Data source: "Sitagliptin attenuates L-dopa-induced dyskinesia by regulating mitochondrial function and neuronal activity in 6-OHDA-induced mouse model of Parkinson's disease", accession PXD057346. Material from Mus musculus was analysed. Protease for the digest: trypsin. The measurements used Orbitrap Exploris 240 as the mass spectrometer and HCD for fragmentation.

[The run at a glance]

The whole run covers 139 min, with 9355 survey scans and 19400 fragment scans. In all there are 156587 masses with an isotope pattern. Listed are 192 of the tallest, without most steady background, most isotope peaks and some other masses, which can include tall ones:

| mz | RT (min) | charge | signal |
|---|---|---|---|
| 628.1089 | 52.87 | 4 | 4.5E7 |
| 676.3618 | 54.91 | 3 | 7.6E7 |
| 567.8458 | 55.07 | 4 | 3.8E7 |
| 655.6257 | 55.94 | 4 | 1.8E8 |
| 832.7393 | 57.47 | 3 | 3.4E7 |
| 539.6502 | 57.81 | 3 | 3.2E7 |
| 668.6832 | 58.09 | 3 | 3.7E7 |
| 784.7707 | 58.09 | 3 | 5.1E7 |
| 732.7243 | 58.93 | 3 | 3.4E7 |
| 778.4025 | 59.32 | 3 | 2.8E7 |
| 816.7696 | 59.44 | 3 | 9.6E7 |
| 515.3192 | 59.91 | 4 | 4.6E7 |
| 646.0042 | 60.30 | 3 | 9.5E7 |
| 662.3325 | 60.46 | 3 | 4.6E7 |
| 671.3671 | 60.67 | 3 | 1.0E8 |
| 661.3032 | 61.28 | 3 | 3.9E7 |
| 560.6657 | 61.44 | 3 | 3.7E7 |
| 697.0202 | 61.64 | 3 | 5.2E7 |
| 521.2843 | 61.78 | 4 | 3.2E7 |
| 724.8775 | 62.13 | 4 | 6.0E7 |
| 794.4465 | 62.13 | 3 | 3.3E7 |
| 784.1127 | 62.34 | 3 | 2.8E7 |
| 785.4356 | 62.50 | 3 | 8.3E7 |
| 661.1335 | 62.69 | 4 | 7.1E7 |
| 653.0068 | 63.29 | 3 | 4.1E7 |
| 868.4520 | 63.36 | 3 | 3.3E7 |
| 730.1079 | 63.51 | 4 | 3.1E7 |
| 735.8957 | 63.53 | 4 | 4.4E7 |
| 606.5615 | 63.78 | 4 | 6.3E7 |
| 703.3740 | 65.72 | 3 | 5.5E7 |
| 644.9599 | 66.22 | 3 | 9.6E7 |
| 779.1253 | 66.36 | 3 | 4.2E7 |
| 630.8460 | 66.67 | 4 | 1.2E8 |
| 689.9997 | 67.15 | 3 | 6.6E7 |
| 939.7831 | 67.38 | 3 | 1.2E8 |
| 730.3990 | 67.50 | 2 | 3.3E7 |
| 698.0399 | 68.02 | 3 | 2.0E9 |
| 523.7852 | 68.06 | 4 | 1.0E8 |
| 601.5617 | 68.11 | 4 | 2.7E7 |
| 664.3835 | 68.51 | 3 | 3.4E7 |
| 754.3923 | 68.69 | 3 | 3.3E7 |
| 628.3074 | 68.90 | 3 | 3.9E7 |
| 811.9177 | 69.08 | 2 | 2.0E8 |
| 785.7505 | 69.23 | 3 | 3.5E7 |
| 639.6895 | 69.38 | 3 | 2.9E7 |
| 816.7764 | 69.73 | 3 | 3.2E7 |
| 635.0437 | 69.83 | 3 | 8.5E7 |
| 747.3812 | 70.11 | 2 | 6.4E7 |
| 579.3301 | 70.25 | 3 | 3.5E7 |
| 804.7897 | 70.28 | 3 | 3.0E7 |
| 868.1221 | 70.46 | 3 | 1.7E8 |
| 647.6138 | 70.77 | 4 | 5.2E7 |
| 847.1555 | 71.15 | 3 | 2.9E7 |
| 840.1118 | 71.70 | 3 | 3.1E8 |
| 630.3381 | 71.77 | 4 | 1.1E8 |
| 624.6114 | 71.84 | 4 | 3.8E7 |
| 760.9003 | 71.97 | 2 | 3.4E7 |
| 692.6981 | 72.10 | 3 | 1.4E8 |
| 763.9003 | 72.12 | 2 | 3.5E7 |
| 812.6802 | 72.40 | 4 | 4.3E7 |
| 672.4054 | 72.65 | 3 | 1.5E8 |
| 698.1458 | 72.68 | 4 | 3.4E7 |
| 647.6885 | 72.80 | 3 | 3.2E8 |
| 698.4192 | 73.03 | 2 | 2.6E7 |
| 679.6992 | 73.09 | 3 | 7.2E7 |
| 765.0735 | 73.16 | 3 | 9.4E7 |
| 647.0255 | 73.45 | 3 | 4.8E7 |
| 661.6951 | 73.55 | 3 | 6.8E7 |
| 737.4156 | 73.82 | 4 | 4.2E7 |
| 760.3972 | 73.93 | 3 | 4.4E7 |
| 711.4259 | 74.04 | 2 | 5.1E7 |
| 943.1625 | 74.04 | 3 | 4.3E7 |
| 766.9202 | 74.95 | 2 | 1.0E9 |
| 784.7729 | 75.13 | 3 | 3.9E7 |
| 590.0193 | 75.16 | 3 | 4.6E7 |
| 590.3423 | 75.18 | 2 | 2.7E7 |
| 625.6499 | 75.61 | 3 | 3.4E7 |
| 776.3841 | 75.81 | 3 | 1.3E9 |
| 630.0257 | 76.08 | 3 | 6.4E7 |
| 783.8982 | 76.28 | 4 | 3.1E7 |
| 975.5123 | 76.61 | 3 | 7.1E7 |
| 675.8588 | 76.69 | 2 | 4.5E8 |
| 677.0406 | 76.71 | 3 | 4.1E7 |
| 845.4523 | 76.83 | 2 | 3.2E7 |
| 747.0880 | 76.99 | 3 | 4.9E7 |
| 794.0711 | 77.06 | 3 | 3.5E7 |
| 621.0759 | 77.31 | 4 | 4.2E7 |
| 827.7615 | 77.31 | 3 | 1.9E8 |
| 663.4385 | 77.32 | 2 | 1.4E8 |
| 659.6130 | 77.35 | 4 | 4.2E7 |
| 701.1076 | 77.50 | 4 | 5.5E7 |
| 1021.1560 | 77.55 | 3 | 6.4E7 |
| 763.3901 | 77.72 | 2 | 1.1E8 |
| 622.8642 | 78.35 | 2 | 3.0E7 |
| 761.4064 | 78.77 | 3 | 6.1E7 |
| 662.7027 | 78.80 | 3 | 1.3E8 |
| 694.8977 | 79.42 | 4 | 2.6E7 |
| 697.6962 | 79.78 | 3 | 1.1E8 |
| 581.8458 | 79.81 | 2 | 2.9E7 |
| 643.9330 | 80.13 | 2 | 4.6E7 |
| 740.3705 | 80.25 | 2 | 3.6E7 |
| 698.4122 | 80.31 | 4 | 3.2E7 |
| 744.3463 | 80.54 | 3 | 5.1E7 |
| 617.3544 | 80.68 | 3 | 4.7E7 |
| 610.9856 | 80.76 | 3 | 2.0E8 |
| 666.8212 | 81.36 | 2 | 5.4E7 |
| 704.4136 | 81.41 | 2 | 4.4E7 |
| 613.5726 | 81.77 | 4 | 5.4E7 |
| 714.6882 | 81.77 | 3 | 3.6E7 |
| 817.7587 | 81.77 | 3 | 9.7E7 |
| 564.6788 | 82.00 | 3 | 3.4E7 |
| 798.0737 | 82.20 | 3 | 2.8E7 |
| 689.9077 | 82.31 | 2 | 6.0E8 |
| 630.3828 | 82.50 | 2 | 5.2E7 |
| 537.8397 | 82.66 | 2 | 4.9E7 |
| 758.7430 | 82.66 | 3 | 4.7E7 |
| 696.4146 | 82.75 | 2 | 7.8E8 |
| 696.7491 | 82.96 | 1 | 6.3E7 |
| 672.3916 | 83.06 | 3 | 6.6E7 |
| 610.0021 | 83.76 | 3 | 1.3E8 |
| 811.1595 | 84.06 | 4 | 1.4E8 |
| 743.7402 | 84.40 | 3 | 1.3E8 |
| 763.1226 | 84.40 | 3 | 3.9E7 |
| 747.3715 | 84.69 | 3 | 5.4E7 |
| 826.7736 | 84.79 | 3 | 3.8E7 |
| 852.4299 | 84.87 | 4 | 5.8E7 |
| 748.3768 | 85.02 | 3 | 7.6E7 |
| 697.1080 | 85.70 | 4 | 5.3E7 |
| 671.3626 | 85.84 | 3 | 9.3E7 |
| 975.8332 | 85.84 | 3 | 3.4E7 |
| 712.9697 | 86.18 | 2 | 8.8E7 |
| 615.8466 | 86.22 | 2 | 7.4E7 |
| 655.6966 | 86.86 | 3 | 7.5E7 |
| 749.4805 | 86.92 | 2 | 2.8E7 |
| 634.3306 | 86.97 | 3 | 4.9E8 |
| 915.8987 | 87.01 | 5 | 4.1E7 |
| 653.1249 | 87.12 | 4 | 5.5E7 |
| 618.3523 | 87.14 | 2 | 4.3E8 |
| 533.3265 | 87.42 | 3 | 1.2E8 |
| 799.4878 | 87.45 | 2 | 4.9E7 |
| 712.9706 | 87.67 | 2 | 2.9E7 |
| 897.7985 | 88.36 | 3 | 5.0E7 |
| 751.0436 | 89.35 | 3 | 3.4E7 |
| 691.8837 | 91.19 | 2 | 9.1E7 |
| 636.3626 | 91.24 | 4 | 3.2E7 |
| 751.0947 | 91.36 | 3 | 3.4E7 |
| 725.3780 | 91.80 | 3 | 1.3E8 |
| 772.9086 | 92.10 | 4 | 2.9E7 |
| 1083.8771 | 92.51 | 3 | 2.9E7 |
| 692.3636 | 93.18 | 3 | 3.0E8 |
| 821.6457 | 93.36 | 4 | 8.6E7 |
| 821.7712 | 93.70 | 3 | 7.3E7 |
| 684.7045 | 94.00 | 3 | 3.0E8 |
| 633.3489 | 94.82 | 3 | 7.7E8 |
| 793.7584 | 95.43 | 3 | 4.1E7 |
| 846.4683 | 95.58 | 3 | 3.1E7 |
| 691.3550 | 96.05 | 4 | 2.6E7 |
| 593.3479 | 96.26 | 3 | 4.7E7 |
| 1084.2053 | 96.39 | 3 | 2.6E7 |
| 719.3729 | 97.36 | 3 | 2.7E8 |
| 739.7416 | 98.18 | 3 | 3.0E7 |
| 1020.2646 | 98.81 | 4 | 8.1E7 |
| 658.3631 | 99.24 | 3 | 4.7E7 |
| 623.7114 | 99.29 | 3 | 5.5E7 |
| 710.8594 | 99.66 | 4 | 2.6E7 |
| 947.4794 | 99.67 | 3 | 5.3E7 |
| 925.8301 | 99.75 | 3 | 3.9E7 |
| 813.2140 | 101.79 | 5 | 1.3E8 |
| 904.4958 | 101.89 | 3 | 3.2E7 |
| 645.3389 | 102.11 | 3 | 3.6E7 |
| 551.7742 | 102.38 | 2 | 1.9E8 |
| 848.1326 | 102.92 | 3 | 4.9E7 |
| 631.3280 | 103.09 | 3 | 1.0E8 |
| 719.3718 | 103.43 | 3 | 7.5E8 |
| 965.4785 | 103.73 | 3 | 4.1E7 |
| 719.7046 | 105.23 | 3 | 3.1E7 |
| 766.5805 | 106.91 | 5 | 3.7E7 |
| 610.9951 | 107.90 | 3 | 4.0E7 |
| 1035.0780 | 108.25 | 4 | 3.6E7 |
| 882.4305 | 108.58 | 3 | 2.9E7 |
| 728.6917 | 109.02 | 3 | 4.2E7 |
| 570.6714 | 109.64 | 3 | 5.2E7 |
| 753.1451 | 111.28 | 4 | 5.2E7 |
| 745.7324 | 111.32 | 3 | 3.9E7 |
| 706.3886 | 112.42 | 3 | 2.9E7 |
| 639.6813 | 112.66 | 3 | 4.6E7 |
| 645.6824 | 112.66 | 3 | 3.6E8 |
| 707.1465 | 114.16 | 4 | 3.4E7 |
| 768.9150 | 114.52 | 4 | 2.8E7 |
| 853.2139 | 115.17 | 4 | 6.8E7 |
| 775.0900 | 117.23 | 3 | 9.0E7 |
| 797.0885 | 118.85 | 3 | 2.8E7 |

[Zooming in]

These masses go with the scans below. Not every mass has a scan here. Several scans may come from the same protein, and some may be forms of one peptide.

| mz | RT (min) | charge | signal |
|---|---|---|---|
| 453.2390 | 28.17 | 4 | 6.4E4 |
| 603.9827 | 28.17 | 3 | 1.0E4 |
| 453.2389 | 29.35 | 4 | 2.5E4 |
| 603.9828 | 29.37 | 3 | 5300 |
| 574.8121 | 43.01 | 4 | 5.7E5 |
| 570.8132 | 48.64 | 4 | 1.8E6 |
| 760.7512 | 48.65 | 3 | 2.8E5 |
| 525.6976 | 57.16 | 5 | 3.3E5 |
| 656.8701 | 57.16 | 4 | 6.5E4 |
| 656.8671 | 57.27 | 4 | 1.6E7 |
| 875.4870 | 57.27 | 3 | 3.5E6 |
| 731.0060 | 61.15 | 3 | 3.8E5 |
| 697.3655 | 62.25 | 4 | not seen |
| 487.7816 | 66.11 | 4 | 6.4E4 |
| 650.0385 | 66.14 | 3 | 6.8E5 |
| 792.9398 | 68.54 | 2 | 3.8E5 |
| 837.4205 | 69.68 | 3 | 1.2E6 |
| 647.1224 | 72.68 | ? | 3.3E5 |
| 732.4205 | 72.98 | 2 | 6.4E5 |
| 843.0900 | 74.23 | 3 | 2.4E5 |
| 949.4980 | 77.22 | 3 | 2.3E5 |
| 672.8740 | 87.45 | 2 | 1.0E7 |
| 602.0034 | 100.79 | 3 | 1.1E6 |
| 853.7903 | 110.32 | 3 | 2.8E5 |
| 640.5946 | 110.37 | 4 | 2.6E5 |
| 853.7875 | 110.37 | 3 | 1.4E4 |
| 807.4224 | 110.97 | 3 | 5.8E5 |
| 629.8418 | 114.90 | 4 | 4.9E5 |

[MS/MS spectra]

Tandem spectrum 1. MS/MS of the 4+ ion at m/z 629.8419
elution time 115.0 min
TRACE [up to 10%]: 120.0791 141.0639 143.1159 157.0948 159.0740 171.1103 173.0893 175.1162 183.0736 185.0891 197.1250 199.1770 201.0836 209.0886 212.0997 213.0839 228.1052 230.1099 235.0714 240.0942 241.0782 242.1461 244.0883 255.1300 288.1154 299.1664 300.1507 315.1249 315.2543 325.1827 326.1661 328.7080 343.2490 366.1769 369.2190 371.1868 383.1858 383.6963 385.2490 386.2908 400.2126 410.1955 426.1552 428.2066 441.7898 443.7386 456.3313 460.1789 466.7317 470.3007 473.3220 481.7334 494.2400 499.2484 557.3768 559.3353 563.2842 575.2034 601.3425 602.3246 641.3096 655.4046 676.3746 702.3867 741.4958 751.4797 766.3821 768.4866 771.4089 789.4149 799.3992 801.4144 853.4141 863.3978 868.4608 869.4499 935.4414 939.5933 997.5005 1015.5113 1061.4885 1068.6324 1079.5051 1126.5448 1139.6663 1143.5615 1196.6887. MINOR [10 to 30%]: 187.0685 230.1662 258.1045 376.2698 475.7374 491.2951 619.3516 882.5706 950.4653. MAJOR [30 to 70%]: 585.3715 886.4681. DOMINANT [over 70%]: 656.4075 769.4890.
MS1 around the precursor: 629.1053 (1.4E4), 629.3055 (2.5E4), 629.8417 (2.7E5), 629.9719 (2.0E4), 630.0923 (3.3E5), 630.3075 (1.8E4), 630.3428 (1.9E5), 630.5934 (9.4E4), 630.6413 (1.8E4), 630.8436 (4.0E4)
Interpreted peaks: 376.27 [y1 +K(tmt)] | 491.30 [y2 +D] | 619.35 [y3 +Q] | 766.38 [y4 +M(ox)] | 383.70 [y4(2+)] | 853.41 [y5 +S] | 950.47 [y6 +P] | 475.74 [y6(2+)] | 1079.51 [y7 +E] | 343.25 [b1 +(tmt)-L] | 456.33 [b2 +L] | 585.37 [b3 +E] | 656.41 [b4 +A] | 769.49 [b5 +L] | 882.57 [b6 +L] | 939.59 [b7 +G] | 1068.63 [b8 +E] | 1139.67 [b9 +A] | 1196.69 [b10 +G] | 601.34 [y3-H2O] | 602.32 [y3-NH3] | 702.39 [y4-CH4SO] | 789.41 [y5-CH4SO] | 886.47 [y6-CH4SO] | 443.74 [y6-CH4SO(2+)] | 466.73 [y6-H2O(2+)] | 1015.51 [y7-CH4SO] | 1061.49 [y7-H2O] | 1143.56 [y8-CH4SO] | 751.48 [b5-H2O] | 315.25 [a1] | 557.38 [a3] | 741.50 [a5] | 143.12 [internal LG-CO] | 157.09 [internal PS-CO] | 159.07 [internal GE-CO] | 171.11 [internal LG] | 173.09 [internal EA-CO] | 183.07 [internal EA-H2O] | 185.09 [internal PS] | 187.07 [internal GE] | 201.08 [internal EA] | 230.11 [internal QE-CO] | 235.07 [internal SM(ox)] | 240.09 [internal QE-H2O] | 242.15 [internal LQ] | 244.09 [internal QD] | 258.10 [internal QE] | 299.17 [internal GLQ] | 300.15 [internal LGE] | 315.12 [internal GEAG] | 371.19 [internal LQE] | 428.21 [internal GLQE] | 460.18 [internal PSM(ox)Q] | 575.20 [internal PSM(ox)QD] | 230.17 [intact tag]
Peptide: (tmt)-LLEALLGEAGLQEPSM(ox)QDK(tmt)
Confidence in the match: 0.99
Other candidates: -
From: ATP-binding cassette sub-family A member 7 (Abca7, Q91V24)

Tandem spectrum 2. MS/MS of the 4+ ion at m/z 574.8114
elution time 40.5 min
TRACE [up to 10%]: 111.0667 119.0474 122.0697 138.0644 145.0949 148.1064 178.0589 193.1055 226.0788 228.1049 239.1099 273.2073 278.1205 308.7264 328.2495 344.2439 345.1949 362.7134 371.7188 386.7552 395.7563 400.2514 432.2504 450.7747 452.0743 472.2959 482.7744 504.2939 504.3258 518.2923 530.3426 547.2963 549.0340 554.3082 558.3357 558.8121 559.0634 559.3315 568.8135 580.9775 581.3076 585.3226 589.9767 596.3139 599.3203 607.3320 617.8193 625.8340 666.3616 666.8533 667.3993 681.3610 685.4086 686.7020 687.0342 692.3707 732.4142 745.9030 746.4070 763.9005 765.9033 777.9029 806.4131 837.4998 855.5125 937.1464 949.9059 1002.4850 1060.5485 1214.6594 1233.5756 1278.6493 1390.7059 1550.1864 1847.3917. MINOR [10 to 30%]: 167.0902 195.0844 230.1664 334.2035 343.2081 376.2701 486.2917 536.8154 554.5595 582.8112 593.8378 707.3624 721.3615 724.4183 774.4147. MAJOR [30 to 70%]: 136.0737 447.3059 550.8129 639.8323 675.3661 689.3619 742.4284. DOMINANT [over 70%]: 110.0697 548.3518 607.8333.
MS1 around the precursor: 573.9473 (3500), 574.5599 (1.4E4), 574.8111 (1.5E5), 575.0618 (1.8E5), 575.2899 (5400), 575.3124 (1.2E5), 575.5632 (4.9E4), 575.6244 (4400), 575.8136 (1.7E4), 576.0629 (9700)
Interpreted peaks: 376.27 [y1 +K(tmt)] | 447.31 [y2 +A] | 548.35 [y3 +T] | 685.41 [y4 +H] | 343.21 [y4(2+)] | 742.43 [y5 +G] | 371.72 [y5(2+)] | 855.51 [y6 +L] | 666.85 [y10(2+)] | 432.25 [b3(2+) +(tmt)-M(ox)K(tmt)E] | 482.77 [b4(2+) +T] | 518.29 [b5(2+) +A] | 582.81 [b6(2+) +E] | 1278.65 [b7 +N] | 639.83 [b7(2+)] | 721.36 [b8(2+) +Y] | 777.90 [b9(2+) +L] | 806.41 [b10(2+) +G] | 530.34 [y3-H2O] | 667.40 [y4-H2O] | 334.20 [y4-H2O(2+)] | 724.42 [y5-H2O] | 362.71 [y5-H2O(2+)] | 837.50 [y6-H2O] | 1214.66 [b7-CH4SO] | 558.81 [parent-CH4SO(4+)] | 167.09 [internal GH-CO] | 195.08 [internal GH] | 239.11 [internal HT] | 110.07 [Imm-H] | 136.07 [Imm-Y] | 230.17 [intact tag] | 559.06 [parent-CH4SO(4+) 13C]
Peptide: (tmt)-M(ox)K(tmt)ETAENYLGHTAK(tmt)
Confidence in the match: 0.99
Other candidates: -
From: Stress-70 protein, mitochondrial (Hspa9, P38647)

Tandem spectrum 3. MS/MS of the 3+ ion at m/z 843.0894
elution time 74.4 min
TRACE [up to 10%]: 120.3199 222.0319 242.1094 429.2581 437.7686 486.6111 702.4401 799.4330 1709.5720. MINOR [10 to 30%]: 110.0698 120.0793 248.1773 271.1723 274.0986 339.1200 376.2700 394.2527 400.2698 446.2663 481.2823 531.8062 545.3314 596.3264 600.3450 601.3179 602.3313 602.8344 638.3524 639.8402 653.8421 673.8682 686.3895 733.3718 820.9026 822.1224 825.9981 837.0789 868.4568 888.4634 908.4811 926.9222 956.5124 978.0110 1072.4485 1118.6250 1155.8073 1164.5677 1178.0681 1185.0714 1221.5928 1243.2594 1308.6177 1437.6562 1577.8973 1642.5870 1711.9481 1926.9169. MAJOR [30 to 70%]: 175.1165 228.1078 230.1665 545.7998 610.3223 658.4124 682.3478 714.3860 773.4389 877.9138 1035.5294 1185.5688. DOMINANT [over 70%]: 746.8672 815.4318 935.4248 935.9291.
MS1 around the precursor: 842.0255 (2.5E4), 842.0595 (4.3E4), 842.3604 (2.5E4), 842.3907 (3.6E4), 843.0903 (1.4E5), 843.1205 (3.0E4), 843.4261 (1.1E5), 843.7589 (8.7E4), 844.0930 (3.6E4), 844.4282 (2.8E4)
Interpreted peaks: 175.12 [y1 +R] | 446.27 [y4 +SAL] | 545.33 [y5 +V] | 658.41 [y6 +L] | 773.44 [y7 +D] | 888.46 [y8 +D] | 1035.53 [y9 +F] | 1164.57 [y10 +E] | 1221.59 [y11 +G] | 1308.62 [y12 +S] | 1437.66 [y13 +E] | 394.25 [b3(2+) +(tmt)-AK(tmt)E] | 437.77 [b4(2+) +S] | 481.28 [b5(2+) +S] | 545.80 [b6(2+) +E] | 610.32 [b7(2+) +E] | 653.84 [b8(2+) +S] | 682.35 [b9(2+) +G] | 746.87 [b10(2+) +E] | 877.91 [b12(2+) +FD] | 935.42 [b13(2+) +D] | 271.17 [y2-NH3] | 429.26 [b4-NH3(2+)] | 601.32 [b7-H2O(2+)] | 837.08 [parent-H2O(3+)] | 274.10 [internal ESG] | 120.08 [Imm-F] | 230.17 [intact tag] | 935.93 [b13(2+) 13C]
Peptide: (tmt)-AK(tmt)ESSEESGEFDDLVSALR
Confidence in the match: 0.99
Other candidates: -
From: Disheveled-associated activator of morphogenesis 1 (Daam1, Q8BPM0)

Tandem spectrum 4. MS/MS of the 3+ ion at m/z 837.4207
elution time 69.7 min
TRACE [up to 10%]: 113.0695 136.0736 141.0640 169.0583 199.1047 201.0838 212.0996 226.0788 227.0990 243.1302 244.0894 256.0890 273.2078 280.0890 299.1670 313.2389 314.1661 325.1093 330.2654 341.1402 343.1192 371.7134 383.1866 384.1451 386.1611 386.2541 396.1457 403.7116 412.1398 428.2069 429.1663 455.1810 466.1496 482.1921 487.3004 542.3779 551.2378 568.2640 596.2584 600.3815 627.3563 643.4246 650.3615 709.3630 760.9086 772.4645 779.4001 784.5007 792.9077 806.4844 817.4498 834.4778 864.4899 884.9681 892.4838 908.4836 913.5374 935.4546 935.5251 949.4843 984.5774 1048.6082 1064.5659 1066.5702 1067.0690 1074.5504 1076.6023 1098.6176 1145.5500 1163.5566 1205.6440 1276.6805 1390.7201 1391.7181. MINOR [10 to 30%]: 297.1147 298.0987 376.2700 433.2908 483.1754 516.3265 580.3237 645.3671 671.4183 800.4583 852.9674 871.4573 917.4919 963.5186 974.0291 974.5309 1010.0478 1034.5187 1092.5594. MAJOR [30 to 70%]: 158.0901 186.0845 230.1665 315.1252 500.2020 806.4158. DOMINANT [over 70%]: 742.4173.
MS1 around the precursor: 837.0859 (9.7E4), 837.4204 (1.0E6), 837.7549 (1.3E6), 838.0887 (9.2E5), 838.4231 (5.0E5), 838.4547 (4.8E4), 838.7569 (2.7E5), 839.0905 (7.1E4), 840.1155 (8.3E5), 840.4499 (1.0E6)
Interpreted peaks: 376.27 [y1 +K(tmt)] | 433.29 [y2 +G] | 580.32 [y3 +M(ox)] | 709.36 [y4 +E] | 806.42 [y5 +P] | 403.71 [y5(2+)] | 935.45 [y6 +E] | 792.91 [y9(2+) +K(tmt)EY] | 884.97 [y11(2+) +AL] | 949.48 [y12(2+) +E] | 186.08 [b2 +NA] | 315.13 [b3 +E] | 429.17 [b4 +N] | 500.20 [b5 +A] | 516.33 [y3-CH4SO] | 645.37 [y4-CH4SO] | 742.42 [y5-CH4SO] | 371.71 [y5-CH4SO(2+)] | 871.46 [y6-CH4SO] | 1034.52 [y7-CH4SO] | 1163.56 [y8-CH4SO] | 760.91 [y9-CH4SO(2+)] | 852.97 [y11-CH4SO(2+)] | 917.49 [y12-CH4SO(2+)] | 169.06 [b2-NH3] | 297.11 [b3-H2O] | 298.10 [b3-NH3] | 412.14 [b4-NH3] | 482.19 [b5-H2O] | 483.18 [b5-NH3] | 596.26 [b6-NH3] | 779.40 [b12-H2O(2+)] | 158.09 [a2] | 299.17 [internal NAI] | 314.17 [internal AIE] | 386.16 [internal AENA] | 428.21 [internal ENAI] | 542.38 [internal ALK(tmt)] | 600.38 [internal LK(tmt)E] | 650.36 [internal K(tmt)EY] | 671.42 [internal EALK(tmt)] | 136.07 [Imm-Y] | 230.17 [intact tag]
Peptide: NAENAIEALK(tmt)EYEPEM(ox)GK(tmt)
Confidence in the match: 0.99
Other candidates: -
From: Sarcoplasmic/endoplasmic reticulum calcium ATPase 2 (Atp2a2, O55143) (or a close relative)

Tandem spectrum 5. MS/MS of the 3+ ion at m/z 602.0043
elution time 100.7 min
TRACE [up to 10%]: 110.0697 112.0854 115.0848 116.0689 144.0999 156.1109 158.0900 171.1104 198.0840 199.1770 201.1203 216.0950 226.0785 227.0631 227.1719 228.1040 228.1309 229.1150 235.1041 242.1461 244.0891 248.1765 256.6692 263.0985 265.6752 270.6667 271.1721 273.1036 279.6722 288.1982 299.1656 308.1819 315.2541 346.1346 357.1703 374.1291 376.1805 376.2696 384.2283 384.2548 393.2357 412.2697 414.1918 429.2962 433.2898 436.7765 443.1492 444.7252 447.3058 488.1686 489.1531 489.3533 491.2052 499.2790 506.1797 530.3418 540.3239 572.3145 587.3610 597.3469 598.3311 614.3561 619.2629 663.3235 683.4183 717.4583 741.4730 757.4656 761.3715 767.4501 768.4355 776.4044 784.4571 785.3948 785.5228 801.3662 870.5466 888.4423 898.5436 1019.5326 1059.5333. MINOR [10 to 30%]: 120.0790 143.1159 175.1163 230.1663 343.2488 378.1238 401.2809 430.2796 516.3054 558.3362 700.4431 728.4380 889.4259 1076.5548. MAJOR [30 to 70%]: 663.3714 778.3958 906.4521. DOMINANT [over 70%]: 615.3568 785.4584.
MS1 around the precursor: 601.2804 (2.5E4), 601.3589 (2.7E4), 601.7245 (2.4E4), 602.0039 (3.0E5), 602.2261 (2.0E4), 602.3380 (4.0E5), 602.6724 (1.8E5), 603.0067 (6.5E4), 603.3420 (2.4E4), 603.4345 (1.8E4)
Interpreted peaks: 175.12 [y1 +R] | 288.20 [y2 +I] | 401.28 [y3 +L] | 516.31 [y4 +D] | 663.37 [y5 +F] | 778.40 [y6 +D] | 906.45 [y7 +Q] | 1019.53 [y8 +L] | 1076.55 [y9 +G] | 343.25 [b1 +(tmt)-I] | 430.28 [b2 +S] | 558.34 [b3 +Q] | 615.36 [b4 +G] | 728.44 [b5 +L] | 785.46 [b6 +G] | 898.54 [b7 +L] | 158.09 [y1-NH3] | 271.17 [y2-NH3] | 384.25 [y3-NH3] | 499.28 [y4-NH3] | 761.37 [y6-NH3] | 888.44 [y7-H2O] | 889.43 [y7-NH3] | 444.73 [y7-H2O(2+)] | 1059.53 [y9-NH3] | 412.27 [b2-H2O] | 540.32 [b3-H2O] | 597.35 [b4-H2O] | 598.33 [b4-NH3] | 767.45 [b6-H2O] | 768.44 [b6-NH3] | 315.25 [a1] | 530.34 [a3] | 587.36 [a4] | 700.44 [a5] | 757.47 [a6] | 870.55 [a7] | 143.12 [internal GL-CO] | 171.11 [internal GL] | 198.08 [internal SQ-H2O] | 199.18 [internal LI-CO] | 201.12 [internal DL-CO] | 216.10 [internal SQ] | 227.17 [internal LI] | 228.13 [internal GLG] | 229.12 [internal DL] | 235.10 [internal DF-CO] | 242.15 [internal LQ] | 244.09 [internal QD] | 263.10 [internal DF] | 299.17 [internal QGL] | 357.17 [internal LQD] | 376.18 [internal FDL] | 378.12 [internal DFD] | 414.19 [internal GLQD] | 491.21 [internal DFDL] | 506.18 [internal QDFD] | 112.09 [Imm-R-NH3] | 120.08 [Imm-F] | 230.17 [intact tag]
Peptide: (tmt)-ISQGLGLQDFDLIR
Confidence in the match: 0.99
Other candidates: -
From: Protein kinase C zeta type (Prkcz, Q02956)

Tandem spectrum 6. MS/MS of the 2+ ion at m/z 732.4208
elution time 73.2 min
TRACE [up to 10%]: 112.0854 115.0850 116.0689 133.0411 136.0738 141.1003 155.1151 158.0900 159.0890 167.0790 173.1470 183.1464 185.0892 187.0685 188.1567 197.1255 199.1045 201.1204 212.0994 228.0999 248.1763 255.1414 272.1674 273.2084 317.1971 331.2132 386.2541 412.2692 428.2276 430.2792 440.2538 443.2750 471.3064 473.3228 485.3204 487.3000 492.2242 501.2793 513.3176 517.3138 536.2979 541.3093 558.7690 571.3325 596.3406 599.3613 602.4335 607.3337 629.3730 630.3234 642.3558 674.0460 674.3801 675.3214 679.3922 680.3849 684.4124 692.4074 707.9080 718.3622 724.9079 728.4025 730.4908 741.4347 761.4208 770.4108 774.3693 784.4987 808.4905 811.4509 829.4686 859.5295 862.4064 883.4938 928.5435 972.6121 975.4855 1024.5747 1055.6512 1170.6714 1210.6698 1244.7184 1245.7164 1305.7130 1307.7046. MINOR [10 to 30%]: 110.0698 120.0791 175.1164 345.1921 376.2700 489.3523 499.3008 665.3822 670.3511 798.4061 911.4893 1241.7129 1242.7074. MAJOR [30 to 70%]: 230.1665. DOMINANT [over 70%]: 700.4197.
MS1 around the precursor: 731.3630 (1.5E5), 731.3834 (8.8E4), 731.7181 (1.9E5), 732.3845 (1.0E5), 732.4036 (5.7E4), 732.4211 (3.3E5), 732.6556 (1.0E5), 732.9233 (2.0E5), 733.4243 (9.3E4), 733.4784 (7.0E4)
Interpreted peaks: 376.27 [y1 +K(tmt)] | 489.35 [y2 +L] | 602.43 [y3 +L] | 730.49 [y4 +Q] | 859.53 [y5 +E] | 972.61 [y6 +L] | 345.19 [b1 +(tmt)-D] | 492.22 [b2 +M(ox)] | 862.41 [b5 +LEQ] | 975.49 [b6 +L] | 1055.65 [y7-CH4SO] | 428.23 [b2-CH4SO] | 541.31 [b3-CH4SO] | 670.35 [b4-CH4SO] | 798.41 [b5-CH4SO] | 911.49 [b6-CH4SO] | 1024.57 [b7-CH4SO] | 317.20 [a1] | 700.42 [parent-CH4SO(2+)] | 230.17 [intact tag]
Peptide: (tmt)-DM(ox)LEQLLK(tmt)
Confidence in the match: 0.90
Other candidates: -
From: Disheveled-associated activator of morphogenesis 1 (Daam1, Q8BPM0) (or a close relative)

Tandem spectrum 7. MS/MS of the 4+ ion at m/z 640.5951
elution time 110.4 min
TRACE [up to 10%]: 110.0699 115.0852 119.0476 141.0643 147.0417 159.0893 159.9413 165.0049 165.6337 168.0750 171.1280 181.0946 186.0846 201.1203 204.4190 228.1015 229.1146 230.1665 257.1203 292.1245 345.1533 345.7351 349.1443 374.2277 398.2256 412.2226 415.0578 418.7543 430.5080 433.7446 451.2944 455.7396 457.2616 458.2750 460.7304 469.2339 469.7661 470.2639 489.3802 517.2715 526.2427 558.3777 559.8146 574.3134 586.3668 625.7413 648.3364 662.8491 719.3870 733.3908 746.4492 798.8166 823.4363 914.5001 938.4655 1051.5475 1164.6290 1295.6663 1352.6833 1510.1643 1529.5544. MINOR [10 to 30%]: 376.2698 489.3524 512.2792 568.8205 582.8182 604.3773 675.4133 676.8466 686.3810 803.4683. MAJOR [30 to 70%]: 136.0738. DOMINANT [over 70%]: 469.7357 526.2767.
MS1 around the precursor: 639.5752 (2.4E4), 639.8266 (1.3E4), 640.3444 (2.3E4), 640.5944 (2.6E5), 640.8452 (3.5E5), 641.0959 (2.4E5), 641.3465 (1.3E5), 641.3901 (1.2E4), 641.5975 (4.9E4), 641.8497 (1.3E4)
Interpreted peaks: 376.27 [y1 +K(tmt)] | 489.35 [y2 +L] | 604.38 [y3 +D] | 675.41 [y4 +A] | 746.45 [y5 +A] | 803.47 [y6 +G] | 458.28 [b2 +(tmt)-ID] | 686.38 [b4 +LD] | 823.44 [b5 +H] | 412.22 [b5(2+)] | 938.47 [b6 +D] | 469.74 [b6(2+)] | 1051.55 [b7 +L] | 526.28 [b7(2+)] | 1164.63 [b8 +I] | 582.82 [b8(2+)] | 1295.67 [b9 +M] | 648.34 [b9(2+)] | 1352.68 [b10 +G] | 676.85 [b10(2+)] | 733.39 [b11(2+) +I] | 586.37 [y3-H2O] | 914.50 [y7-NH3] | 457.26 [y7-H2O(2+)] | 460.73 [b6-H2O(2+)] | 517.27 [b7-H2O(2+)] | 186.08 [internal QG] | 201.12 [internal DL-CO] | 229.11 [internal DL] | 257.12 [internal QGA] | 292.12 [internal YQ] | 349.14 [internal YQG] | 110.07 [Imm-H] | 136.07 [Imm-Y] | 230.17 [intact tag]
Peptide: (tmt)-IDLDHDLIMGIYQGAADLK(tmt)
Confidence in the match: 0.99
Other candidates: -
From: E3 ubiquitin/ISG15 ligase TRIM25 (Trim25, Q61510)

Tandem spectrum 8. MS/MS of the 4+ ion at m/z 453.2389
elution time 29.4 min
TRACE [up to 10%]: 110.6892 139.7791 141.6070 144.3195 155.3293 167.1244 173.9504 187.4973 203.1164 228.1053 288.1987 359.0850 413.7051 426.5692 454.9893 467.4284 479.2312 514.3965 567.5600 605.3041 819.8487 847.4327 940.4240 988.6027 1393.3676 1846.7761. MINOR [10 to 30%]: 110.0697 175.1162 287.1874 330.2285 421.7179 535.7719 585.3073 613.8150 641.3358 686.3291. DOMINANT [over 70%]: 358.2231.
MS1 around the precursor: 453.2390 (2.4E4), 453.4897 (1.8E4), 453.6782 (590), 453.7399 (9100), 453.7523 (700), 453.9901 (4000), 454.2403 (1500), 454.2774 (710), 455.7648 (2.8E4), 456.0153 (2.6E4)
Interpreted peaks: 175.12 [y1 +R] | 288.20 [y2 +I] | 686.33 [y5 +C(cam)TH] | 421.72 [y6(2+) +R] | 479.23 [y7(2+) +D] | 535.77 [y8(2+) +I] | 585.31 [y9(2+) +V] | 613.82 [y10(2+) +G] | 287.19 [b1 +(tmt)-G] | 358.22 [b2 +A] | 641.34 [b5 +PEG] | 940.42 [y7-NH3] | 605.30 [y10-NH3(2+)] | 330.23 [a2] | 110.07 [Imm-H]
Peptide: (tmt)-GAPEGVIDRC(cam)THIR
Confidence in the match: 0.99
Other candidates: -
From: Sarcoplasmic/endoplasmic reticulum calcium ATPase 2 (Atp2a2, O55143)

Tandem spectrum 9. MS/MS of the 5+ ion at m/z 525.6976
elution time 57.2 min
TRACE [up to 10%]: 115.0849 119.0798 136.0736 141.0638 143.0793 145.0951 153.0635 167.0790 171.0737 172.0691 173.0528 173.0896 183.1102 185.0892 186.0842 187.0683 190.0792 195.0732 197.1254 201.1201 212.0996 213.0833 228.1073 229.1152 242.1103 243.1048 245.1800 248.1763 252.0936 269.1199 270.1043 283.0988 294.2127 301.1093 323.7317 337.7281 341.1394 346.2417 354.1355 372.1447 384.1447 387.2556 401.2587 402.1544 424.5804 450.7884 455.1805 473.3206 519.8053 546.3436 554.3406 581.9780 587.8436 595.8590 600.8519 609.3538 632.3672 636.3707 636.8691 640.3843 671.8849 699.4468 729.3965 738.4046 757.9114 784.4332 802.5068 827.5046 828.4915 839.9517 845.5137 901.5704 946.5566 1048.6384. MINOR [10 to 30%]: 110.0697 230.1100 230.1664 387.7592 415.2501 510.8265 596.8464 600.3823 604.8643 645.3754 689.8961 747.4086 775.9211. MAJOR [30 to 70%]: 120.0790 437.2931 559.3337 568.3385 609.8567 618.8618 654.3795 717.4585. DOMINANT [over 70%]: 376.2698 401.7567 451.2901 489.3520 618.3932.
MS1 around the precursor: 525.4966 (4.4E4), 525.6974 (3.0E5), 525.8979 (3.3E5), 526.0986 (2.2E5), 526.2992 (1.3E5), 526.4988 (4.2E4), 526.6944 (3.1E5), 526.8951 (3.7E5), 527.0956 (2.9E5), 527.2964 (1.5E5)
Interpreted peaks: 376.27 [y1 +K(tmt)] | 489.35 [y2 +I] | 245.18 [y2(2+)] | 618.39 [y3 +E] | 717.46 [y4 +V] | 845.51 [y5 +Q] | 946.56 [y6 +T] | 294.21 [b1(2+) +(tmt)-K(tmt)] | 337.73 [b2(2+) +S] | 802.51 [b3 +Q] | 401.76 [b3(2+)] | 901.57 [b4 +V] | 451.29 [b4(2+)] | 1048.64 [b5 +F] | 568.34 [b6(2+) +S] | 618.86 [b7(2+) +T] | 654.38 [b8(2+) +A] | 689.90 [b9(2+) +A] | 747.41 [b10(2+) +D] | 775.92 [b11(2+) +G] | 839.95 [b12(2+) +Q] | 600.38 [y3-H2O] | 699.45 [y4-H2O] | 827.50 [y5-H2O] | 828.49 [y5-NH3] | 559.33 [b6-H2O(2+)] | 609.86 [b7-H2O(2+)] | 645.38 [b8-H2O(2+)] | 738.40 [b10-H2O(2+)] | 115.08 [internal AA-CO] | 143.08 [internal AA] | 145.10 [internal TA-CO] | 173.05 [internal DG] | 173.09 [internal TA] | 186.08 [internal GQ] | 187.07 [internal AD] | 201.12 [internal VE-CO] | 212.10 [internal QT-H2O] | 229.12 [internal VE] | 230.11 [internal QT] | 301.11 [internal DGQ] | 372.14 [internal ADGQ] | 402.15 [internal DGQT] | 120.08 [Imm-F] | 230.17 [intact tag]
Peptide: (tmt)-K(tmt)SQVFSTAADGQTQVEIK(tmt)
Confidence in the match: 0.99
Other candidates: -
From: Stress-70 protein, mitochondrial (Hspa9, P38647)

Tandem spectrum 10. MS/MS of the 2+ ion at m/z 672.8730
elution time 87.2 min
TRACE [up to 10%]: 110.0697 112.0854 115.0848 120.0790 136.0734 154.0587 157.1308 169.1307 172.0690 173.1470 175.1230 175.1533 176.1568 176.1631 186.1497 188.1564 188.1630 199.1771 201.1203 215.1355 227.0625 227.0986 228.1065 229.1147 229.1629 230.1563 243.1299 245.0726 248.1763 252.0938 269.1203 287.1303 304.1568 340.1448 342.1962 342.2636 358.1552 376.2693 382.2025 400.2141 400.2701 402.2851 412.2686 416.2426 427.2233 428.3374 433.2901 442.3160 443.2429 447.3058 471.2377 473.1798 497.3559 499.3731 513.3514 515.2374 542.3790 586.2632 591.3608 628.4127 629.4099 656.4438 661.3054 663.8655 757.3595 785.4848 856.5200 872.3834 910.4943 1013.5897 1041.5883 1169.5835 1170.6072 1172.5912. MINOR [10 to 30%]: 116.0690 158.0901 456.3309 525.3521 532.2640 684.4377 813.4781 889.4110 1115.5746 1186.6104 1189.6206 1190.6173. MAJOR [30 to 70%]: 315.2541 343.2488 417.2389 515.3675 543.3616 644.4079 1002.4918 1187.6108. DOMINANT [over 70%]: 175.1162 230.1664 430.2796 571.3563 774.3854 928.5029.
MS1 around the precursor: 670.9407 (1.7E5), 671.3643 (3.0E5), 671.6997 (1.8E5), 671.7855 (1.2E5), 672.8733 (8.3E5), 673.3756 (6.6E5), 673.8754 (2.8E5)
Interpreted peaks: 175.12 [y1 +R] | 304.16 [y2 +E] | 417.24 [y3 +L] | 532.26 [y4 +D] | 661.31 [y5 +E] | 774.39 [y6 +L] | 889.41 [y7 +D] | 1002.49 [y8 +L] | 343.25 [b1 +(tmt)-I] | 456.33 [b2 +L] | 571.36 [b3 +D] | 684.44 [b4 +L] | 813.48 [b5 +E] | 928.50 [b6 +D] | 1041.59 [b7 +L] | 158.09 [y1-NH3] | 287.13 [y2-NH3] | 400.21 [y3-NH3] | 515.24 [y4-NH3] | 757.36 [y6-NH3] | 872.38 [y7-NH3] | 910.49 [b6-H2O] | 315.25 [a1] | 428.34 [a2] | 543.36 [a3] | 656.44 [a4] | 785.48 [a5] | 1013.59 [a7] | 663.87 [parent-H2O(2+)] | 201.12 [internal LD-CO] | 215.14 [internal LE-CO] | 227.06 [internal ED-H2O] | 229.11 [internal LD] | 243.13 [internal LE] | 245.07 [internal ED] | 340.14 [internal DLE-H2O] | 342.20 [internal LDL] | 358.16 [internal DLE] | 471.24 [internal LDLE] | 473.18 [internal DLED] | 112.09 [Imm-R-NH3] | 230.17 [intact tag]
Peptide: (tmt)-ILDLEDLER
Confidence in the match: 0.99
Other candidates: -
From: Disheveled-associated activator of morphogenesis 1 (Daam1, Q8BPM0)

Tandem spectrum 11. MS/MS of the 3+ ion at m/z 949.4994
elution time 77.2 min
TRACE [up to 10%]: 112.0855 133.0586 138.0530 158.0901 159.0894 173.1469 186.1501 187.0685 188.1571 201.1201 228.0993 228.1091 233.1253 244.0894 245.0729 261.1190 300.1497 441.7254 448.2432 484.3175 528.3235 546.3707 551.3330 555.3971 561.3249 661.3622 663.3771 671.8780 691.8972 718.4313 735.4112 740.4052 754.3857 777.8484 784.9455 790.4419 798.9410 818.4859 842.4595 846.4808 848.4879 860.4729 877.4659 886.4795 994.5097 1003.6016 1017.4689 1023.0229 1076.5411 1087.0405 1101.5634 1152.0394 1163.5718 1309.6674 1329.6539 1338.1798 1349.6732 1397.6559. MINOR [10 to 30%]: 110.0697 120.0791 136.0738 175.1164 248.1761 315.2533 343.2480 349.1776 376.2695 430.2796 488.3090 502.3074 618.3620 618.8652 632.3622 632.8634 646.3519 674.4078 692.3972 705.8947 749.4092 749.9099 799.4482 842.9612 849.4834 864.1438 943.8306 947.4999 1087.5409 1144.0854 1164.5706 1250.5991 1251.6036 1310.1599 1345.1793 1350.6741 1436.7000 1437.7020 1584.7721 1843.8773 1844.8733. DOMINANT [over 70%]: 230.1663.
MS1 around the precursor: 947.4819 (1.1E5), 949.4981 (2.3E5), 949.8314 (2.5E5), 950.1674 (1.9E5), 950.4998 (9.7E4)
Interpreted peaks: 175.12 [y1 +R] | 349.18 [y3 +SS] | 448.24 [y4 +V] | 561.32 [y5 +L] | 674.41 [y6 +L] | 860.47 [y8 +GE] | 947.50 [y9 +S] | 1076.54 [y10 +E] | 1163.57 [y11 +S] | 1250.60 [y12 +S] | 1349.67 [y13 +V] | 1436.70 [y14 +S] | 1843.88 [y17 +PYF] | 343.25 [b1 +(tmt)-I] | 430.28 [b2 +S] | 646.35 [b4 +SE] | 1003.60 [b5 +K(tmt)] | 502.31 [b5(2+)] | 632.36 [b7(2+) +PY] | 705.89 [b8(2+) +F] | 749.41 [b9(2+) +S] | 798.94 [b10(2+) +V] | 842.46 [b11(2+) +S] | 1087.04 [b16(2+)] | 158.09 [y1-NH3] | 740.41 [b9-H2O(2+)] | 877.47 [b12-NH3(2+)] | 315.25 [a1] | 300.15 [internal GEL] | 661.36 [internal SSEK(tmt)] | 112.09 [Imm-R-NH3] | 120.08 [Imm-F] | 136.07 [Imm-Y] | 230.17 [intact tag] | 632.86 [b7(2+) 13C] | 749.91 [b9(2+) 13C] | 842.96 [b11(2+) 13C] | 1251.60 [y12 13C] | 1437.70 [y14 13C] | 1844.87 [y17 13C]
Peptide: (tmt)-ISSEK(tmt)PYFSVSSESGELLVSSR
Confidence in the match: 0.99
Other candidates: -
From: Protocadherin gamma B4 (Pcdhgb4, Q91XX6)

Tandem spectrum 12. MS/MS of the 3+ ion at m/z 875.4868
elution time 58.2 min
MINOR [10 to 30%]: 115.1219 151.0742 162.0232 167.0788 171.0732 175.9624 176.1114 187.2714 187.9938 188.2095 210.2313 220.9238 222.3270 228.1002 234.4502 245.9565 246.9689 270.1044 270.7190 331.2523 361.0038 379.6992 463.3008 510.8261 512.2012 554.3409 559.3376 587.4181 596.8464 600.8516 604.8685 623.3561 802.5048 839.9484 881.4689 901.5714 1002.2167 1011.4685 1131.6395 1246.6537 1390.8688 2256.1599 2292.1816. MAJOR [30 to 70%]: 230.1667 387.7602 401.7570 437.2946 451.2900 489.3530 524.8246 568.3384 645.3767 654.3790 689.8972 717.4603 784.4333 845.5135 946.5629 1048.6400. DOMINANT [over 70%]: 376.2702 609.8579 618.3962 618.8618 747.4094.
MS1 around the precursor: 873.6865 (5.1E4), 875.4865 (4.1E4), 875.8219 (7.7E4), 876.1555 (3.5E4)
Same neutral mass as scan 9, in a different charge state. The peaks in common include scan 9's b10(2+), b12(2+), y1, y2, y3, y4, y5 and y6.
Interpreted peaks: 376.27 [y1 +K(tmt)] | 489.35 [y2 +I] | 618.40 [y3 +E] | 717.46 [y4 +V] | 845.51 [y5 +Q] | 946.56 [y6 +T] | 1131.64 [y8 +GQ] | 1246.65 [y9 +D] | 587.42 [b1 +(tmt)-K(tmt)] | 802.50 [b3 +SQ] | 401.76 [b3(2+)] | 901.57 [b4 +V] | 451.29 [b4(2+)] | 1048.64 [b5 +F] | 524.82 [b5(2+)] | 568.34 [b6(2+) +S] | 618.86 [b7(2+) +T] | 654.38 [b8(2+) +A] | 689.90 [b9(2+) +A] | 747.41 [b10(2+) +D] | 839.95 [b12(2+) +GQ] | 559.34 [b6-H2O(2+)] | 609.86 [b7-H2O(2+)] | 645.38 [b8-H2O(2+)] | 881.47 [b13-H2O(2+)] | 230.17 [intact tag]
Peptide: (tmt)-K(tmt)SQVFSTAADGQTQVEIK(tmt)
Confidence in the match: 0.99
Other candidates: -
From: Stress-70 protein, mitochondrial (Hspa9, P38647)

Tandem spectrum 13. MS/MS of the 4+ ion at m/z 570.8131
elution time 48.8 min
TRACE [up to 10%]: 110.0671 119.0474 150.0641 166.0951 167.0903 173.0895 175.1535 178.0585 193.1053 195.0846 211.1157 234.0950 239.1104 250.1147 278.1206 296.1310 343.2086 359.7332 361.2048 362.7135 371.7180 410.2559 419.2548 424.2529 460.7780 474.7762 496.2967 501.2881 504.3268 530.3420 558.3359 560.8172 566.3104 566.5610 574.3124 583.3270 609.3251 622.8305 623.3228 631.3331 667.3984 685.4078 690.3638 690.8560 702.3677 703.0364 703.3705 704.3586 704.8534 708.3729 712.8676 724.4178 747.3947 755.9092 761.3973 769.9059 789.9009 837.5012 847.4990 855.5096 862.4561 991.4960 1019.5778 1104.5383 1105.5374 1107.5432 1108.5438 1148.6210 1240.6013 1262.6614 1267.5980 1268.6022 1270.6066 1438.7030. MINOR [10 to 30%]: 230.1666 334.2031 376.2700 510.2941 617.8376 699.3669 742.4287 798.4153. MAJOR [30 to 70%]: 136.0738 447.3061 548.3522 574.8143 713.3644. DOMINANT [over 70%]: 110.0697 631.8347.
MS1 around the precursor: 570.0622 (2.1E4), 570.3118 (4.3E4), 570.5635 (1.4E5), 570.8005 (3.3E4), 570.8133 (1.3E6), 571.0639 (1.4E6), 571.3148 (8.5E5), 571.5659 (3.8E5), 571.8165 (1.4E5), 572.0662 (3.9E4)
Against scan 2, this peptide measures about 15.99 Da lighter. The peaks in common include scan 2's y1, y2, y3, y4, y4(2+), y5, y5(2+) and y6. Shifted by that mass, divided by the ion's charge: that scan's b3(2+) to 424.25, b4(2+) to 474.78, b5(2+) to 510.29, b6(2+) to 574.81, b7 to 1262.66.
Interpreted peaks: 376.27 [y1 +K(tmt)] | 447.31 [y2 +A] | 548.35 [y3 +T] | 685.41 [y4 +H] | 343.21 [y4(2+)] | 742.43 [y5 +G] | 371.72 [y5(2+)] | 855.51 [y6 +L] | 631.33 [y9(2+) +ENY] | 361.20 [b1 +(tmt)-M] | 359.73 [b2(2+) +K(tmt)] | 847.50 [b3 +E] | 424.25 [b3(2+)] | 474.78 [b4(2+) +T] | 1019.58 [b5 +A] | 510.29 [b5(2+)] | 1148.62 [b6 +E] | 574.81 [b6(2+)] | 1262.66 [b7 +N] | 631.83 [b7(2+)] | 713.36 [b8(2+) +Y] | 769.91 [b9(2+) +L] | 798.42 [b10(2+) +G] | 530.34 [y3-H2O] | 667.40 [y4-H2O] | 334.20 [y4-H2O(2+)] | 724.42 [y5-H2O] | 362.71 [y5-H2O(2+)] | 837.50 [y6-H2O] | 419.25 [y6-H2O(2+)] | 708.37 [y11-H2O(2+)] | 501.29 [b5-H2O(2+)] | 622.83 [b7-H2O(2+)] | 623.32 [b7-NH3(2+)] | 704.36 [b8-H2O(2+)] | 704.85 [b8-NH3(2+)] | 761.40 [b9-NH3(2+)] | 789.90 [b10-NH3(2+)] | 566.31 [parent-H2O(4+)] | 566.56 [parent-NH3(4+)] | 167.09 [internal GH-CO] | 173.09 [internal TA] | 195.08 [internal GH] | 211.12 [internal HT-CO] | 239.11 [internal HT] | 278.12 [internal GHT-H2O] | 296.13 [internal GHT] | 110.07 [Imm-H] | 136.07 [Imm-Y] | 230.17 [intact tag]
Peptide: (tmt)-MK(tmt)ETAENYLGHTAK(tmt)
Confidence in the match: 0.99
Other candidates: -
From: Stress-70 protein, mitochondrial (Hspa9, P38647)

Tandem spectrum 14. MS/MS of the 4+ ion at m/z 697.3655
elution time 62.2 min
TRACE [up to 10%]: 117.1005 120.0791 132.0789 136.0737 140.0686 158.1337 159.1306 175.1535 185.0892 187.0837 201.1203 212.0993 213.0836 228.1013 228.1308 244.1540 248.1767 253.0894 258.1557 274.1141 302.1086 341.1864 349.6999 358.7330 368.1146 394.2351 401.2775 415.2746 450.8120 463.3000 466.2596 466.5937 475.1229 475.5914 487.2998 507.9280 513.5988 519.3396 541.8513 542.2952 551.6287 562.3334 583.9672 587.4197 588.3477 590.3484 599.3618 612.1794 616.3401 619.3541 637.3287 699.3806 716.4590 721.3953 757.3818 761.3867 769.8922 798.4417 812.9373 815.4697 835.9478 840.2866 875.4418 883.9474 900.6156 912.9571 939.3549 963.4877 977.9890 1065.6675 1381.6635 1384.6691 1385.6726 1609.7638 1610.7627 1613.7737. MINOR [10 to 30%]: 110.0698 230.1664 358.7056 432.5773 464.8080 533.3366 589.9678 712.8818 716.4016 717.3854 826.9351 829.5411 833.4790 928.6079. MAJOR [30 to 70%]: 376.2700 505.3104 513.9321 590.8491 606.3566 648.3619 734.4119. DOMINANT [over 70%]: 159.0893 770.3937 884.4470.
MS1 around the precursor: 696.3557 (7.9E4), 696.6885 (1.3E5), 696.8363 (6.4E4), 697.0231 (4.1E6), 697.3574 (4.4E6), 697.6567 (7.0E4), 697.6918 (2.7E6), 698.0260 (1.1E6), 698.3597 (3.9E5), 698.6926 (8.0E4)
Interpreted peaks: 376.27 [y1 +K(tmt)] | 505.31 [y2 +E] | 606.36 [y3 +T] | 734.41 [y4 +Q] | 833.48 [y5 +V] | 587.42 [b1 +(tmt)-K(tmt)] | 716.46 [b2 +E] | 358.73 [b2(2+)] | 829.54 [b3 +L] | 415.27 [b3(2+)] | 928.61 [b4 +V] | 464.81 [b4(2+)] | 1065.67 [b5 +H] | 533.34 [b5(2+)] | 590.85 [b6(2+) +D] | 394.24 [b6(3+)] | 648.36 [b7(2+) +D] | 432.58 [b7(3+)] | 712.88 [b8(2+) +E] | 475.59 [b8(3+)] | 770.39 [b9(2+) +D] | 513.93 [b9(3+)] | 826.94 [b10(2+) +I] | 551.63 [b10(3+)] | 884.45 [b11(2+) +D] | 589.97 [b11(3+)] | 761.39 [b15(3+)] | 487.30 [y2-H2O] | 244.15 [y2-H2O(2+)] | 588.35 [y3-H2O] | 716.40 [y4-H2O] | 717.39 [y4-NH3] | 358.71 [y4-H2O(2+)] | 815.47 [y5-H2O] | 875.44 [b11-H2O(2+)] | 900.62 [a4] | 228.13 [internal VQ] | 253.09 [internal HD] | 274.11 [internal DW-CO] | 302.11 [internal DW] | 368.11 [internal HDD] | 475.12 [internal DDED] | 110.07 [Imm-H] | 159.09 [Imm-W] | 230.17 [intact tag]
Peptide: (tmt)-K(tmt)ELVHDDEDIDWVQTEK(tmt)
Confidence in the match: 0.99
Other candidates: -
From: Protein kinase C zeta type (Prkcz, Q02956)

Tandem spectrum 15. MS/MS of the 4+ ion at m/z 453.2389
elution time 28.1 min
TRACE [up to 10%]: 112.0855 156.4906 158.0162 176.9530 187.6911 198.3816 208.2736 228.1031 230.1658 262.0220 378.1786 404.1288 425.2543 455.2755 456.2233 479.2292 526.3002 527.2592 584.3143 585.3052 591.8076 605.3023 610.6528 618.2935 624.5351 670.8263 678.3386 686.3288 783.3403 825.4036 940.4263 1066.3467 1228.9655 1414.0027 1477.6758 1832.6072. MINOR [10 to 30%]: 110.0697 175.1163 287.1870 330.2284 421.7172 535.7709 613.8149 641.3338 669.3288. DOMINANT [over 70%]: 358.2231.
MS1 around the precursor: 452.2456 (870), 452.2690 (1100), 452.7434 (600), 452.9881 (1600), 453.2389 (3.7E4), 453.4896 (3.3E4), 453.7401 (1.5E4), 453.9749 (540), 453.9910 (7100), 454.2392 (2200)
Same precursor as scan 8. Shared peaks include scan 8's b5, y1, y5, y6(2+), y7(2+), y8(2+), y9(2+) and y10(2+).
Interpreted peaks: 175.12 [y1 +R] | 425.25 [y3 +HI] | 526.30 [y4 +T] | 686.33 [y5 +C(cam)] | 421.72 [y6(2+) +R] | 479.23 [y7(2+) +D] | 535.77 [y8(2+) +I] | 585.31 [y9(2+) +V] | 613.81 [y10(2+) +G] | 678.34 [y11(2+) +E] | 287.19 [b1 +(tmt)-G] | 358.22 [b2 +A] | 455.28 [b3 +P] | 584.31 [b4 +E] | 641.33 [b5 +G] | 825.40 [y6-NH3] | 940.43 [y7-NH3] | 527.26 [y8-NH3(2+)] | 605.30 [y10-NH3(2+)] | 669.33 [y11-H2O(2+)] | 330.23 [a2] | 110.07 [Imm-H] | 112.09 [Imm-R-NH3] | 230.17 [intact tag]
Peptide: (tmt)-GAPEGVIDRC(cam)THIR
Confidence in the match: 0.99
Other candidates: -
From: Sarcoplasmic/endoplasmic reticulum calcium ATPase 2 (Atp2a2, O55143)

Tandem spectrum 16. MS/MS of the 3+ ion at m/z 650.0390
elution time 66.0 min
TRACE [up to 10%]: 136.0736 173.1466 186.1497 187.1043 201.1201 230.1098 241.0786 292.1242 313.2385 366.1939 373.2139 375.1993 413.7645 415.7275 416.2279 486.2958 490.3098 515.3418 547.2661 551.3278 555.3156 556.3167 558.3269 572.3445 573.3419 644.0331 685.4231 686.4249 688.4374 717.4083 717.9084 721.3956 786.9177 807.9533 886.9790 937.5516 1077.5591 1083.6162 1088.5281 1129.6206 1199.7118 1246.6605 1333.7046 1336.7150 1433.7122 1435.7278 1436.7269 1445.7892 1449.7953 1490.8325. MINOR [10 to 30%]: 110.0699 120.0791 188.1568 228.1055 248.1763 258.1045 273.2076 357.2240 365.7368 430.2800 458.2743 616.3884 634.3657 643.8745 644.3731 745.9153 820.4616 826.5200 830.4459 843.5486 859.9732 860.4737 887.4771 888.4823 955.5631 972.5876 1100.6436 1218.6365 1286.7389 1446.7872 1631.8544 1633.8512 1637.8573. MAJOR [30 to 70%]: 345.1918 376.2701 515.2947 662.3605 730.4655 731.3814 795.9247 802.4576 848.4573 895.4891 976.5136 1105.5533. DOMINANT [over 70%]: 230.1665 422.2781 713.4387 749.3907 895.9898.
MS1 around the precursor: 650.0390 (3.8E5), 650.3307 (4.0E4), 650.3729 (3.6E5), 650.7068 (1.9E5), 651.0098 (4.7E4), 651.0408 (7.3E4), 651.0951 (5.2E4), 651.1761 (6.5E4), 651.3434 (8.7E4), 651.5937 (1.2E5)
Interpreted peaks: 376.27 [y1 +K(tmt)] | 730.47 [y4 +PTR] | 365.74 [y4(2+)] | 843.55 [y5 +L] | 422.28 [y5(2+)] | 972.59 [y6 +E] | 1100.64 [y7 +Q] | 1199.71 [y8 +V] | 1286.74 [y9 +S] | 643.87 [y9(2+)] | 717.41 [y10(2+) +F] | 1490.83 [y11 +G] | 745.92 [y11(2+)] | 802.46 [y12(2+) +L] | 345.19 [b1 +(tmt)-D] | 458.27 [b2 +L] | 515.29 [b3 +G] | 662.36 [b4 +F] | 749.39 [b5 +S] | 848.46 [b6 +V] | 976.51 [b7 +Q] | 1105.55 [b8 +E] | 1218.64 [b9 +L] | 786.92 [b12(2+) +PTR] | 515.34 [y2-NH3] | 616.39 [y3-NH3] | 713.44 [y4-NH3] | 357.22 [y4-NH3(2+)] | 826.52 [y5-NH3] | 413.76 [y5-NH3(2+)] | 955.56 [y6-NH3] | 1083.62 [y7-NH3] | 731.38 [b5-H2O] | 830.45 [b6-H2O] | 1088.53 [b8-NH3] | 430.28 [a2] | 634.37 [a4] | 721.40 [a5] | 820.46 [a6] | 1077.56 [a8] | 644.03 [parent-H2O(3+)] | 187.10 [internal SV] | 230.11 [internal QE-CO] | 258.10 [internal QE] | 292.12 [internal GFS] | 120.08 [Imm-F] | 230.17 [intact tag] | 644.37 [y9(2+) 13C] | 717.91 [y10(2+) 13C]
Peptide: (tmt)-DLGFSVQELPTRK(tmt)
Confidence in the match: 0.99
Other candidates: -
From: Protocadherin gamma B4 (Pcdhgb4, Q91XX6)

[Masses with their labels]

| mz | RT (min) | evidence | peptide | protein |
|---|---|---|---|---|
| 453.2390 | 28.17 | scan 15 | (tmt)-GAPEGVIDRC(cam)THIR | Atp2a2 |
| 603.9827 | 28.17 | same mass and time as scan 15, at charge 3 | (tmt)-GAPEGVIDRC(cam)THIR | Atp2a2 |
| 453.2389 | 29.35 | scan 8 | (tmt)-GAPEGVIDRC(cam)THIR | Atp2a2 |
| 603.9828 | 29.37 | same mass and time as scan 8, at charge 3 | (tmt)-GAPEGVIDRC(cam)THIR | Atp2a2 |
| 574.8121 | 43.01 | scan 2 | (tmt)-M(ox)K(tmt)ETAENYLGHTAK(tmt) | Hspa9 |
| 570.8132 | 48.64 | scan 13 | (tmt)-MK(tmt)ETAENYLGHTAK(tmt) | Hspa9 |
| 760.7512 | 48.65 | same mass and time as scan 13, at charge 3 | (tmt)-MK(tmt)ETAENYLGHTAK(tmt) | Hspa9 |
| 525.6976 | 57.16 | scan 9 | (tmt)-K(tmt)SQVFSTAADGQTQVEIK(tmt) | Hspa9 |
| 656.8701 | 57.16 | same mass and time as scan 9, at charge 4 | (tmt)-K(tmt)SQVFSTAADGQTQVEIK(tmt) | Hspa9 |
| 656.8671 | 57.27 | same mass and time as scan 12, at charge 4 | (tmt)-K(tmt)SQVFSTAADGQTQVEIK(tmt) | Hspa9 |
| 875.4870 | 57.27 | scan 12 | (tmt)-K(tmt)SQVFSTAADGQTQVEIK(tmt) | Hspa9 |
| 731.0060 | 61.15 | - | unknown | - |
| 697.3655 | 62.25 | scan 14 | (tmt)-K(tmt)ELVHDDEDIDWVQTEK(tmt) | Prkcz |
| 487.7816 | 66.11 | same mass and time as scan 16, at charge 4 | (tmt)-DLGFSVQELPTRK(tmt) | Pcdhgb4 |
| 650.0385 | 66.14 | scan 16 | (tmt)-DLGFSVQELPTRK(tmt) | Pcdhgb4 |
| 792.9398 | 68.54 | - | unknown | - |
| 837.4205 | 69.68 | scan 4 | NAENAIEALK(tmt)EYEPEM(ox)GK(tmt) | Atp2a2 (or a close relative) |
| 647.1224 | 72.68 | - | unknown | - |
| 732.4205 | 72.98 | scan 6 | (tmt)-DM(ox)LEQLLK(tmt) | Daam1 (or a close relative) |
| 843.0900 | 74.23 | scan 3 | (tmt)-AK(tmt)ESSEESGEFDDLVSALR | Daam1 |
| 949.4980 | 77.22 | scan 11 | (tmt)-ISSEK(tmt)PYFSVSSESGELLVSSR | Pcdhgb4 |
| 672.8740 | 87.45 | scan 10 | (tmt)-ILDLEDLER | Daam1 |
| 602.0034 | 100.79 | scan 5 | (tmt)-ISQGLGLQDFDLIR | Prkcz |
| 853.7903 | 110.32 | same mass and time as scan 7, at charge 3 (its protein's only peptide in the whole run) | (tmt)-IDLDHDLIMGIYQGAADLK(tmt) | Trim25 (rests on one peptide) |
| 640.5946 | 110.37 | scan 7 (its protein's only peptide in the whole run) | (tmt)-IDLDHDLIMGIYQGAADLK(tmt) | Trim25 (rests on one peptide) |
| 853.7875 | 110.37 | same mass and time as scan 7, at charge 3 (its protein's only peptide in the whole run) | (tmt)-IDLDHDLIMGIYQGAADLK(tmt) | Trim25 (rests on one peptide) |
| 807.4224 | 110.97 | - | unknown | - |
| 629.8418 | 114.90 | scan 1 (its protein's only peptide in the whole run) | (tmt)-LLEALLGEAGLQEPSM(ox)QDK(tmt) | Abca7 (rests on one peptide) |

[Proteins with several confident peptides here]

- Scans 2, 9, 12 and 13: 2 peptides of Stress-70 protein, mitochondrial (Hspa9, P38647). These scans cover residues 174-187 and 468-485 of its 679 residues.
- Scans 3, 6 and 10: 3 peptides of Disheveled-associated activator of morphogenesis 1 (Daam1, Q8BPM0). These scans cover residues 639-647, 725-732 and 1022-1040 of its 1077 residues. 1 of the peptides could also come from a close relative.
- Scans 4, 8 and 15: 2 peptides of Sarcoplasmic/endoplasmic reticulum calcium ATPase 2 (Atp2a2, O55143). These scans cover residues 111-128 and 515-528 of its 1044 residues. 1 of the peptides could also come from a close relative.
- Scans 5 and 14: 2 peptides of Protein kinase C zeta type (Prkcz, Q02956). These scans cover residues 243-256 and 285-301 of its 592 residues.
- Scans 11 and 16: 2 peptides of Protocadherin gamma B4 (Pcdhgb4, Q91XX6). These scans cover residues 53-65 and 68-89 of its 912 residues.